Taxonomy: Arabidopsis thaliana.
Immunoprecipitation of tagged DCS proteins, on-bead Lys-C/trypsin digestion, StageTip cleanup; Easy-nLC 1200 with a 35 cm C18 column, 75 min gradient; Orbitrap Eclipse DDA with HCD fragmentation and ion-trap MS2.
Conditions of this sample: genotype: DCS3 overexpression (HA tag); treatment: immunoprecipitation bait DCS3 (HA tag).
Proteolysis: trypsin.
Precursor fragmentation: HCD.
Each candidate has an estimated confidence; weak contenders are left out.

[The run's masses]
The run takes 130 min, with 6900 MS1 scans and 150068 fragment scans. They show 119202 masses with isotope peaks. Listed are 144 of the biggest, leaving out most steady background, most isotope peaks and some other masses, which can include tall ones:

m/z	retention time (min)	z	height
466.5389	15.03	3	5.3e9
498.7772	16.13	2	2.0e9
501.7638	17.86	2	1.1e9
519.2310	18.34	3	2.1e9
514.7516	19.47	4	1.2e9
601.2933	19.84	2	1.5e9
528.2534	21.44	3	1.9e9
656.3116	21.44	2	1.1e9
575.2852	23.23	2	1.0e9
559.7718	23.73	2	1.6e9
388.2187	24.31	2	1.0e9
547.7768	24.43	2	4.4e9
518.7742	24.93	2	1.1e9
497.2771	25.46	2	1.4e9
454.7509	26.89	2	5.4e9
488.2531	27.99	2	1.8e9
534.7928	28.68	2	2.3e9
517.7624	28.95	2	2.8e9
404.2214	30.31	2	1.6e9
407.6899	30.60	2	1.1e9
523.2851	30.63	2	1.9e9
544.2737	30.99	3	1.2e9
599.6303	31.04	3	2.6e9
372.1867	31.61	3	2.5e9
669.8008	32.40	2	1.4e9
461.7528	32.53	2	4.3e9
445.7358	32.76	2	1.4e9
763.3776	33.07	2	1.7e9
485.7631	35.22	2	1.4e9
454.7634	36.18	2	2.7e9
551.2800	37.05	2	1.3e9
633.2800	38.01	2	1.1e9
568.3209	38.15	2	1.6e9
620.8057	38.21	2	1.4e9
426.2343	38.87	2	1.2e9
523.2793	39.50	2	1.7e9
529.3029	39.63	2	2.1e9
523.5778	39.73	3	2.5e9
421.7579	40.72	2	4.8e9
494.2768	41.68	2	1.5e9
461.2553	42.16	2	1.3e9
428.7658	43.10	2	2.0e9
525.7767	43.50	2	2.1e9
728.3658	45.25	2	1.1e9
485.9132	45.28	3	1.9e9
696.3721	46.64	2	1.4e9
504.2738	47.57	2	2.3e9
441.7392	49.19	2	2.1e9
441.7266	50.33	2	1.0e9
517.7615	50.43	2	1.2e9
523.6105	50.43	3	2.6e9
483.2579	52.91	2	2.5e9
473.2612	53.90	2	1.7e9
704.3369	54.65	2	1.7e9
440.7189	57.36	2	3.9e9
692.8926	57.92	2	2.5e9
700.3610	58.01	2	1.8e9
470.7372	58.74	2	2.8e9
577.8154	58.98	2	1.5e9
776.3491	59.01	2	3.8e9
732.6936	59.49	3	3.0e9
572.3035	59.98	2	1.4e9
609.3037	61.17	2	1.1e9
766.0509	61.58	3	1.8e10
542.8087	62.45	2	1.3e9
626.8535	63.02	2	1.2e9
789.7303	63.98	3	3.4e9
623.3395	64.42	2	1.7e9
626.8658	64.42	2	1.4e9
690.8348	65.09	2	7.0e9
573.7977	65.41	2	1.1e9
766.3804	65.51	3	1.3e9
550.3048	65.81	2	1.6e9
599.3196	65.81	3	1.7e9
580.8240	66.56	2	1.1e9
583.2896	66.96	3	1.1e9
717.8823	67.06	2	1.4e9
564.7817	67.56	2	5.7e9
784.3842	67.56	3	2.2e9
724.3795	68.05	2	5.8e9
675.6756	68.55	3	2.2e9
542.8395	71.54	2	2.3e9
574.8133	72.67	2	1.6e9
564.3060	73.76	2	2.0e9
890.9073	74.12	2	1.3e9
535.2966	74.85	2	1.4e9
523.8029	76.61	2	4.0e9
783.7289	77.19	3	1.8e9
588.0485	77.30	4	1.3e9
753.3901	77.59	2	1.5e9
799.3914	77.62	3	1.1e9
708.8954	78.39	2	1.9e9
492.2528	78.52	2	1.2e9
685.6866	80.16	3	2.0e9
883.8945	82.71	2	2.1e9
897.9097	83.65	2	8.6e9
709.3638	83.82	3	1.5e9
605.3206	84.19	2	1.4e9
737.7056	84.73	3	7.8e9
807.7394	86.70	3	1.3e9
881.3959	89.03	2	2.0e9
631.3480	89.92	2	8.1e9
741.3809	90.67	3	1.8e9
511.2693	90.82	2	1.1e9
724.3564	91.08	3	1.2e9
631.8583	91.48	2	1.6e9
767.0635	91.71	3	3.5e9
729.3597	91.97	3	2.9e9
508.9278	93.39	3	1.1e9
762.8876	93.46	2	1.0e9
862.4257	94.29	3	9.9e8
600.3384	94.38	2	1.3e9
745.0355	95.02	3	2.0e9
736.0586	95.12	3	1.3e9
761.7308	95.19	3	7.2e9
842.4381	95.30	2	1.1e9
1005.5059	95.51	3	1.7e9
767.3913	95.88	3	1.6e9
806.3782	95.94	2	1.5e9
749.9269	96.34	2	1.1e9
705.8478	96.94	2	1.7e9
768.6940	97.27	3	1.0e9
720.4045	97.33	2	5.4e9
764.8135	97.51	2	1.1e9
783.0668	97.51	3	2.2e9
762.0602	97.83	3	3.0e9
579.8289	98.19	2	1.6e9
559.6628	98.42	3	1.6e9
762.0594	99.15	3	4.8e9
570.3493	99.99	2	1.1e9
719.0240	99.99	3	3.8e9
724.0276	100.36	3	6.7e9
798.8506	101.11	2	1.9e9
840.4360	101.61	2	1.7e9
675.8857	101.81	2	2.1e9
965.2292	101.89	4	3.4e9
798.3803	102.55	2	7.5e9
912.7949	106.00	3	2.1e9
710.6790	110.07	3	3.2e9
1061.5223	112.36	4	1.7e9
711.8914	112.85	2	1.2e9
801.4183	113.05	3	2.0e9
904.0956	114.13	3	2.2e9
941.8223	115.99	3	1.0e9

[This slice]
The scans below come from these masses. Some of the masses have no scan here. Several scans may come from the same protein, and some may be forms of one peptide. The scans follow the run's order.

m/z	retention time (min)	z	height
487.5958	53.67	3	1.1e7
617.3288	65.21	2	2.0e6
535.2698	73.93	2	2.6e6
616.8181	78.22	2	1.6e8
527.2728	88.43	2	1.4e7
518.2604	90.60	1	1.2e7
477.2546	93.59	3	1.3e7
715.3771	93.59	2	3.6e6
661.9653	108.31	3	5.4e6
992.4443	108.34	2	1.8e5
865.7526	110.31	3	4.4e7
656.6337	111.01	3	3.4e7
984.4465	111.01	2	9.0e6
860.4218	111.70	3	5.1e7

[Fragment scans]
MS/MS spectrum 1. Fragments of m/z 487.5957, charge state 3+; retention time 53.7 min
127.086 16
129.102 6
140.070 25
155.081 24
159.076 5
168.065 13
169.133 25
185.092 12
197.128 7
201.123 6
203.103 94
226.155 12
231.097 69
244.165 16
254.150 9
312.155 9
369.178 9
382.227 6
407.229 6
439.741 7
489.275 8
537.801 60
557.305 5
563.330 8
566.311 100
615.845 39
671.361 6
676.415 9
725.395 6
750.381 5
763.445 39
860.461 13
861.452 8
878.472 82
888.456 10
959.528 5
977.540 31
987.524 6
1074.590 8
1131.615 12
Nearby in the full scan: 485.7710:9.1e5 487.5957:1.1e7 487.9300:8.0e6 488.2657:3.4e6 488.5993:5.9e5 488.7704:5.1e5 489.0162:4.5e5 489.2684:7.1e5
Interpretation: TEVGPVDSLRYPK - 0.99
Interpreted peaks: 127.09 internal GP-CO, 129.10 y1-H2O, 155.08 internal GP, 169.13 internal PV-CO, 197.13 internal PV, 201.12 internal SL, 203.10 a2, 226.16 y2-H2O, 231.10 b2, 244.17 y2, 254.15 internal VGP, 312.16 b3-H2O, 369.18 b4-H2O, 382.23 y6++, 407.23 y3, 439.74 y7++, 489.28 y8++, 537.80 y9++, 557.31 y10-H2O++, 563.33 y4, 566.31 y10++, 615.85 y11++, 671.36 y12-H2O++, 676.42 y5, 763.45 y6, 860.46 y7-H2O, 861.45 y7-NH3, 878.47 y7, 959.53 y8-H2O, 977.54 y8, 1074.59 y9, 1131.62 y10

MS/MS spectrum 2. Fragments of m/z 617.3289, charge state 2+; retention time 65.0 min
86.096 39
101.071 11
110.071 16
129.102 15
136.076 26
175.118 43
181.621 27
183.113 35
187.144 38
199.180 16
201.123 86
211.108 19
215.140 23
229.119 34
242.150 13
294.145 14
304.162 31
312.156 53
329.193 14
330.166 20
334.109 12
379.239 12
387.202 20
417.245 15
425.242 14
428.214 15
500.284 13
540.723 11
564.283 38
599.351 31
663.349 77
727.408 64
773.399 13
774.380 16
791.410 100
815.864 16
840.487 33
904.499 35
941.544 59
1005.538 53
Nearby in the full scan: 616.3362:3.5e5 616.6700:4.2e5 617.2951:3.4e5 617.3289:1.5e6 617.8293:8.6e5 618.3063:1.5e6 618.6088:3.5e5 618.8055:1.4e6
Interpretation: EVTLQVM(+15.99)LER - 0.99
Interpreted peaks: 86.10 imm(L/I), 101.07 imm(Q), 175.12 y1, 187.14 internal TL-CO, 201.12 a2, 211.11 b2-H2O, 215.14 internal TL, 229.12 b2, 242.15 internal LQ, 304.16 y2, 312.16 b3-H2O, 330.17 b3, 387.20 y6-H2O++, 417.25 y3, 425.24 b4-H2O, 500.28 y4-CH4SO, 564.28 y4, 599.35 y5-CH4SO, 663.35 y5, 727.41 y6-CH4SO, 773.40 y6-H2O, 774.38 y6-NH3, 791.41 y6, 904.50 y7, 941.54 y8-CH4SO, 1005.54 y8

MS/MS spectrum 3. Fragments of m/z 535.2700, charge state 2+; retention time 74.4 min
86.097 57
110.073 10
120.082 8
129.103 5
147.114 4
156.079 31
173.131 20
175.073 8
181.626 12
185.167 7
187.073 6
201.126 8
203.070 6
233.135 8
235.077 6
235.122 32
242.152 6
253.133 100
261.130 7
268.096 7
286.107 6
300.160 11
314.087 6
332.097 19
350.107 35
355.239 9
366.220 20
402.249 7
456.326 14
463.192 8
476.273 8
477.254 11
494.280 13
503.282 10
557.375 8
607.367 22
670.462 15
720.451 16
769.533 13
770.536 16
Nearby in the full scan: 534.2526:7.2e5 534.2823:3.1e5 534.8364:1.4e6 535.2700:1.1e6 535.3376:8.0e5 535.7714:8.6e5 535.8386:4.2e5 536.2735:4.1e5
Interpretation: DSM(+15.99)LLQLPH - 0.99
Interpreted peaks: 86.10 imm(L/I), 110.07 imm(H), 156.08 y1, 175.07 a2, 203.07 b2, 233.14 internal M(+15.99)L-CO, 235.08 internal SM(+15.99), 235.12 y2-H2O, 242.15 internal LQ, 253.13 y2, 261.13 internal M(+15.99)L, 286.11 b3-CH4SO, 332.10 b3-H2O, 350.11 b3, 355.24 internal LLQ, 366.22 y3, 463.19 b4, 476.27 y4-H2O, 477.25 y4-NH3, 494.28 y4, 503.28 prec-CH4SO++, 607.37 y5, 720.45 y6

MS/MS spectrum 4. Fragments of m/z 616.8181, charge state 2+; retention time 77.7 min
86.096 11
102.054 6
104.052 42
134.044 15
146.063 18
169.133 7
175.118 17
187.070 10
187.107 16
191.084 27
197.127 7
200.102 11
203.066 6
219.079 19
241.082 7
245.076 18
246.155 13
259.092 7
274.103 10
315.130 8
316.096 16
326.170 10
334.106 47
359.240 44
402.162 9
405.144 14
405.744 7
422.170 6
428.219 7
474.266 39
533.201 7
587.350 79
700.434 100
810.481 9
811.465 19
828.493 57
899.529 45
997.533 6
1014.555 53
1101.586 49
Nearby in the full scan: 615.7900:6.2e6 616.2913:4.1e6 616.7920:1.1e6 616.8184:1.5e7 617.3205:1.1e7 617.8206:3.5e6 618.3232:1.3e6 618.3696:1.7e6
Interpretation: MSDAQLLDIAR - 0.99
Interpreted peaks: 86.10 imm(L/I), 104.05 imm(M), 175.12 y1, 187.07 internal DA, 191.08 a2, 200.10 internal AQ, 203.07 internal SD, 219.08 b2, 246.16 y2, 274.10 internal SDA, 315.13 internal DAQ, 316.10 b3-H2O, 334.11 b3, 359.24 y3, 402.16 internal SDAQ, 405.14 b4, 405.74 y7-H2O++, 474.27 y4, 533.20 b5, 587.35 y5, 700.43 y6, 810.48 y7-H2O, 811.47 y7-NH3, 828.49 y7, 899.53 y8, 997.53 y9-NH3, 1014.56 y9, 1101.59 y10

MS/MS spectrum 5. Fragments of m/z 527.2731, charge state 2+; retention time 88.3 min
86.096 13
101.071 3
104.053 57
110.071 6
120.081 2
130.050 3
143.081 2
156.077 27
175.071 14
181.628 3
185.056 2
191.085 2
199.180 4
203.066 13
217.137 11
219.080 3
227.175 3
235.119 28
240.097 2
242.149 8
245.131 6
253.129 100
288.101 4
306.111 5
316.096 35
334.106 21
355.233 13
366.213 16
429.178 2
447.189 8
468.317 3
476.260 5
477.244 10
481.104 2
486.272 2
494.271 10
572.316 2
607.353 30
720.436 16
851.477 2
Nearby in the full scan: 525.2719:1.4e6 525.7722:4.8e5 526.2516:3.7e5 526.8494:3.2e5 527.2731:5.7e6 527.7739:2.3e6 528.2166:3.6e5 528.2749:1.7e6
Compared with scan 3, the neutral mass is about 15.99 Da lighter. Recurring here: scan 3's b2, y1, y2, y3, y4, y5 and y6. Shifted by that mass: scan 3's b3 to 334.11, b4 to 447.19.
Interpretation: DSMLLQLPH - 0.99
Interpreted peaks: 86.10 imm(L/I), 101.07 imm(Q), 104.05 imm(M), 110.07 imm(H), 156.08 y1, 175.07 a2, 185.06 b2-H2O, 191.09 internal SM-CO, 199.18 internal LL-CO, 203.07 b2, 217.14 internal ML-CO, 219.08 internal SM, 227.18 internal LL, 235.12 y2-H2O, 242.15 internal LQ, 245.13 internal ML, 253.13 y2, 306.11 a3, 316.10 b3-H2O, 334.11 b3, 355.23 internal LLQ, 366.21 y3, 429.18 b4-H2O, 447.19 b4, 468.32 internal LLQL, 476.26 y4-H2O, 477.24 y4-NH3, 486.27 internal MLLQ, 494.27 y4, 607.35 y5, 720.44 y6, 851.48 y7

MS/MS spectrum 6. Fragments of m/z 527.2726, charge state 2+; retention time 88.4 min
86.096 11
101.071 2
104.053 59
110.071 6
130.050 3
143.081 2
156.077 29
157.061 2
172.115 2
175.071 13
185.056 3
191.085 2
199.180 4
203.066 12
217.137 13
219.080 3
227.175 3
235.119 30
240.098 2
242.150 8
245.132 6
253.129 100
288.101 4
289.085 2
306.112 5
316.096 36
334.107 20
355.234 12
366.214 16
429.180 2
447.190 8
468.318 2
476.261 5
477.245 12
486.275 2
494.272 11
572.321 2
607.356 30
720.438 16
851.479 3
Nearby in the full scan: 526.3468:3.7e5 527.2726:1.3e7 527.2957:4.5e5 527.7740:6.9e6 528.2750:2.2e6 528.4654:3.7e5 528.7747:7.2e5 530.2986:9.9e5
The same precursor as scan 5 and at about the same time. Shared peaks include that scan's b4, y1, y2, y3, y4, y5, y6 and y7.
Interpretation: DSMLLQLPH - 0.99
Interpreted peaks: 86.10 imm(L/I), 101.07 imm(Q), 104.05 imm(M), 110.07 imm(H), 156.08 y1, 175.07 a2, 185.06 b2-H2O, 191.09 internal SM-CO, 199.18 internal LL-CO, 203.07 b2, 217.14 internal ML-CO, 219.08 internal SM, 227.18 internal LL, 235.12 y2-H2O, 242.15 internal LQ, 245.13 internal ML, 253.13 y2, 306.11 a3, 316.10 b3-H2O, 334.11 b3, 355.23 internal LLQ, 366.21 y3, 429.18 b4-H2O, 447.19 b4, 468.32 internal LLQL, 476.26 y4-H2O, 477.25 y4-NH3, 486.28 internal MLLQ, 494.27 y4, 607.36 y5, 720.44 y6, 851.48 y7

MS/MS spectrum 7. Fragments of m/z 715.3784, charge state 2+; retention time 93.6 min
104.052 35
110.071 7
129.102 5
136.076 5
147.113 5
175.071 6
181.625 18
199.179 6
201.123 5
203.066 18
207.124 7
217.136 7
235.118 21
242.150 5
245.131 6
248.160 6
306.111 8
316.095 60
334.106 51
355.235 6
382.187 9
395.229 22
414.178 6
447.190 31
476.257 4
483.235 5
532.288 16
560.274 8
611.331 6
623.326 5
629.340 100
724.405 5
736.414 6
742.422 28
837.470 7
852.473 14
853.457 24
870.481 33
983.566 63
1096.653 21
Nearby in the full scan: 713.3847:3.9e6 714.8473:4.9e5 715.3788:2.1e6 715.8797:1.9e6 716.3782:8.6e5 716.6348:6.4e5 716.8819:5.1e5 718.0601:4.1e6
Compared with scan 5, the neutral mass is about 376.21 Da heavier. Recurring here: that scan's b2, b3 and b4. Shifted by that mass: that scan's y1 to 532.29 (y4 here), y2 to 629.34 (y5 here), y3 to 742.42 (y6 here), y4 to 870.48 (y7 here), y5 to 983.57 (y8 here).
Interpretation: DSMLLQLPHFTK - 0.99
Interpreted peaks: 104.05 imm(M), 110.07 imm(H), 129.10 y1-H2O, 147.11 y1, 175.07 a2, 203.07 b2, 207.12 internal PH-CO, 217.14 internal ML-CO, 235.12 internal PH, 242.15 internal LQ, 245.13 internal ML, 248.16 y2, 306.11 a3, 316.10 b3-H2O, 334.11 b3, 355.24 internal LLQ, 382.19 internal PHF, 395.23 y3, 447.19 b4, 483.24 internal PHFT, 532.29 y4, 560.27 b5, 611.33 y5-H2O, 629.34 y5, 742.42 y6, 852.47 y7-H2O, 853.46 y7-NH3, 870.48 y7, 983.57 y8, 1096.65 y9

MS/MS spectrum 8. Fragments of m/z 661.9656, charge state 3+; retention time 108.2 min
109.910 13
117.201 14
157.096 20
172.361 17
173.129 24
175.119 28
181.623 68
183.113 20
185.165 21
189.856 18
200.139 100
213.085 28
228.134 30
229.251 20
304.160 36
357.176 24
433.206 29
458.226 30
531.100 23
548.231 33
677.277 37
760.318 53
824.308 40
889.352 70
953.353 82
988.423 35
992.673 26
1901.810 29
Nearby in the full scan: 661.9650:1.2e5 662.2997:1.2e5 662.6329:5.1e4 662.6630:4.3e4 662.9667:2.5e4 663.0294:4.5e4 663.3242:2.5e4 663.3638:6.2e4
Interpretation: NIETVFDLVEM(+15.99)EDEER - 0.99
Interpreted peaks: 175.12 y1, 200.14 a2, 228.13 b2, 304.16 y2, 357.18 b3, 433.21 y3, 458.23 b4, 548.23 y4, 677.28 y5, 824.31 y6, 889.35 y7-CH4SO, 953.35 y7, 988.42 y8-CH4SO

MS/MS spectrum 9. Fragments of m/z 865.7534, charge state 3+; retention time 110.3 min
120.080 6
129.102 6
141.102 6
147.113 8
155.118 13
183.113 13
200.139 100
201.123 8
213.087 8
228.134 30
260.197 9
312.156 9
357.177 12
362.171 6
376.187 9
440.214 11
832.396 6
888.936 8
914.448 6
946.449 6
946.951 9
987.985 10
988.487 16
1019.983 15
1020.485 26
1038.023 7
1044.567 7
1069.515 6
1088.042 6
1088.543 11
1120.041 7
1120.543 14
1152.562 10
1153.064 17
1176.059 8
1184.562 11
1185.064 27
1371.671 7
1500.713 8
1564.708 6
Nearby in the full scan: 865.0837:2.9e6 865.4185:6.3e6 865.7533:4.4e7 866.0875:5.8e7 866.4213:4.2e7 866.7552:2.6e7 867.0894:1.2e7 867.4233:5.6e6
Against scan 8, this peptide measures about 611.36 Da heavier. The peaks in common include that scan's b2 and b3. Shifted by that mass: scan 8's y3 to 1044.57 (y8 here), y7 to 1564.71 (y12 here).
Interpretation: NIETVFDLVEM(+15.99)EDEERQELLK - 0.99
Interpreted peaks: 120.08 imm(F), 129.10 y1-H2O, 147.11 y1, 183.11 internal TV-H2O, 200.14 a2, 201.12 internal TV, 228.13 b2, 260.20 y2, 357.18 b3, 362.17 internal VFD, 376.19 internal FDL, 440.21 b4-H2O, 832.40 y13++, 888.94 y14++, 914.45 y15-CH4SO++, 946.45 y15++, 946.95 y15++ M+1, 987.99 y16-CH4SO++, 988.49 y16-CH4SO++ M+1, 1019.98 y16++, 1020.49 y16++ M+1, 1044.57 y8, 1069.52 y17++, 1088.04 y18-CH4SO++, 1088.54 y18-CH4SO++ M+1, 1120.04 y18++, 1120.54 y18++ M+1, 1152.56 y19-CH4SO++, 1153.06 y19-CH4SO++ M+1, 1176.06 y19-NH3++, 1184.56 y19++, 1185.06 y19++ M+1, 1371.67 y11-CH4SO, 1500.71 y12-CH4SO, 1564.71 y12

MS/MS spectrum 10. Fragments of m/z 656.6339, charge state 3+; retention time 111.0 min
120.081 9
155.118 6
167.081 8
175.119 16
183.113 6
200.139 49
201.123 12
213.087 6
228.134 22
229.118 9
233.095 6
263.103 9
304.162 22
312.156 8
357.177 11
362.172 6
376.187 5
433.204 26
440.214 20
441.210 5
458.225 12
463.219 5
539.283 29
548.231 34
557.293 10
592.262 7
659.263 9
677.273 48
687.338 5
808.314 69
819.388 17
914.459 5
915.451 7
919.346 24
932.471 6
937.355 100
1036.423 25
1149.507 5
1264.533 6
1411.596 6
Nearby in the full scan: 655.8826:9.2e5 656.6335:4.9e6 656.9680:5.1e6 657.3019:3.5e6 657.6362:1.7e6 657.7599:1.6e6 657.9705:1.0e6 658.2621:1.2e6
Against scan 8, this peptide measures about 16.00 Da lighter. Shared peaks include that scan's b2, b3, b4, y1, y2, y3, y4 and y5. Moved by the same mass: that scan's y6 to 808.31, y7 to 937.36.
Interpretation: NIETVFDLVEMEDEER - 0.99
Interpreted peaks: 120.08 imm(F), 175.12 y1, 183.11 internal TV-H2O, 200.14 a2, 201.12 internal TV, 228.13 b2, 229.12 internal DL, 263.10 internal FD, 304.16 y2, 357.18 b3, 362.17 internal VFD, 376.19 internal FDL, 433.20 y3, 440.21 b4-H2O, 458.23 b4, 463.22 internal TVFD, 539.28 b5-H2O, 548.23 y4, 557.29 b5, 659.26 y5-H2O, 677.27 y5, 687.34 b6-NH3, 808.31 y6, 819.39 b7, 914.46 b8-H2O, 915.45 b8-NH3, 919.35 y7-H2O, 932.47 b8, 937.36 y7, 1036.42 y8, 1149.51 y9, 1264.53 y10, 1411.60 y11

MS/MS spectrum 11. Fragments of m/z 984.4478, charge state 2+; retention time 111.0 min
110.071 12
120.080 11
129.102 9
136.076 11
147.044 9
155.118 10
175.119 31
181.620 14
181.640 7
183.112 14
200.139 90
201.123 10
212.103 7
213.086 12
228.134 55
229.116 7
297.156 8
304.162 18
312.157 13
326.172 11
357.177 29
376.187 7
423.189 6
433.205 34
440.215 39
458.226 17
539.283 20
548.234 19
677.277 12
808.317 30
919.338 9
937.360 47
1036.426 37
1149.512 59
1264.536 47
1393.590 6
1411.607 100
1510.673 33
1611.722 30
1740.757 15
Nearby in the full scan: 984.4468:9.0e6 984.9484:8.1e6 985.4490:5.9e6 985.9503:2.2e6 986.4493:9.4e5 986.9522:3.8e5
The same neutral mass as scan 10, at another charge and at about the same time. Shared peaks include that scan's y4, y5, y6, y7, y8, y9, y10 and y11.
Interpretation: NIETVFDLVEMEDEER - 0.99
Interpreted peaks: 120.08 imm(F), 175.12 y1, 183.11 internal TV-H2O, 200.14 a2, 201.12 internal TV, 228.13 b2, 229.12 internal DL, 304.16 y2, 357.18 b3, 376.19 internal FDL, 433.21 y3, 440.22 b4-H2O, 458.23 b4, 539.28 b5-H2O, 548.23 y4, 677.28 y5, 808.32 y6, 919.34 y7-H2O, 937.36 y7, 1036.43 y8, 1149.51 y9, 1264.54 y10, 1393.59 y11-H2O, 1411.61 y11, 1510.67 y12, 1611.72 y13, 1740.76 y14

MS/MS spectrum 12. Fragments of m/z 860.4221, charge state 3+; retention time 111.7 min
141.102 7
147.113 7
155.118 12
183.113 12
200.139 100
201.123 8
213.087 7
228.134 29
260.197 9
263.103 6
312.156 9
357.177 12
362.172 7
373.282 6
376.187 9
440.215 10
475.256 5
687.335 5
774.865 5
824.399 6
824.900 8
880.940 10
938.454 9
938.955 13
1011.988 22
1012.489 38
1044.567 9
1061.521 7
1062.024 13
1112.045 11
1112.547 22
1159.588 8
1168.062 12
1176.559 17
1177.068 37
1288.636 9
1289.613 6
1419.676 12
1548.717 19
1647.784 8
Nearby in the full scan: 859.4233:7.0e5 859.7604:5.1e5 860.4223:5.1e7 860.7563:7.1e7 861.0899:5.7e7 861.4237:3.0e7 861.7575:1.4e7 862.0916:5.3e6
Relative to scan 9, the neutral mass is about 15.99 Da lighter. Shared peaks include that scan's b2, b3, y1, y2 and y8. Moved by the same mass, divided by the ion's charge: that scan's y12 to 1548.72, y13++ to 824.40, y14++ to 880.94, y15++ to 938.45, y16++ to 1011.99.
Interpretation: NIETVFDLVEMEDEERQELLK - 0.99
Interpreted peaks: 147.11 y1, 183.11 internal TV-H2O, 200.14 a2, 201.12 internal TV, 228.13 b2, 260.20 y2, 263.10 internal FD, 357.18 b3, 362.17 internal VFD, 373.28 y3, 376.19 internal FDL, 440.22 b4-H2O, 475.26 internal VFDL, 687.34 b6-NH3, 774.87 y12++, 824.40 y13++, 824.90 y13++ M+1, 880.94 y14++, 938.45 y15++, 938.96 y15++ M+1, 1011.99 y16++, 1012.49 y16++ M+1, 1044.57 y8, 1061.52 y17++, 1062.02 y17++ M+1, 1112.05 y18++, 1112.55 y18++ M+1, 1159.59 y9, 1168.06 y19-NH3++, 1176.56 y19++, 1177.07 y19++ M+1, 1288.64 y10, 1419.68 y11, 1548.72 y12, 1647.78 y13

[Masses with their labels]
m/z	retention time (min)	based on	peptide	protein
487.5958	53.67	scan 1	TEVGPVDSLRYPK	BRR2A
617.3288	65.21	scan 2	EVTLQVM(+15.99)LER	BRR2A
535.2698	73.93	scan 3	DSM(+15.99)LLQLPH	BRR2A (or a close relative)
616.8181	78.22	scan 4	MSDAQLLDIAR	BRR2A (or a close relative)
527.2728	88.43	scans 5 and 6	DSMLLQLPH	BRR2A (or a close relative)
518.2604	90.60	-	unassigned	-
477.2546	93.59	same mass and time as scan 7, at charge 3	DSMLLQLPHFTK	BRR2A (or a close relative)
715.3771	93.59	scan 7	DSMLLQLPHFTK	BRR2A (or a close relative)
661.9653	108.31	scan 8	NIETVFDLVEM(+15.99)EDEER	BRR2A
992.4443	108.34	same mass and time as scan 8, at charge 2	NIETVFDLVEM(+15.99)EDEER	BRR2A
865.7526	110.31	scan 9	NIETVFDLVEM(+15.99)EDEERQELLK	BRR2A
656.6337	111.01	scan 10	NIETVFDLVEMEDEER	BRR2A
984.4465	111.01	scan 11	NIETVFDLVEMEDEER	BRR2A
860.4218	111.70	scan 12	NIETVFDLVEMEDEERQELLK	BRR2A

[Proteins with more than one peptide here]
- Scans 1, 2, 3, 4, 5, 6, 7, 8, 9, 10, 11 and 12: 7 peptides of DExH-box ATP-dependent RNA helicase DExH12 (BRR2A, Q9SYP1). These scans cover residues 1984-1995, 2008-2039, 2064-2073 and 2079-2091 of its 2171 residues. 3 of the peptides could also come from a close relative.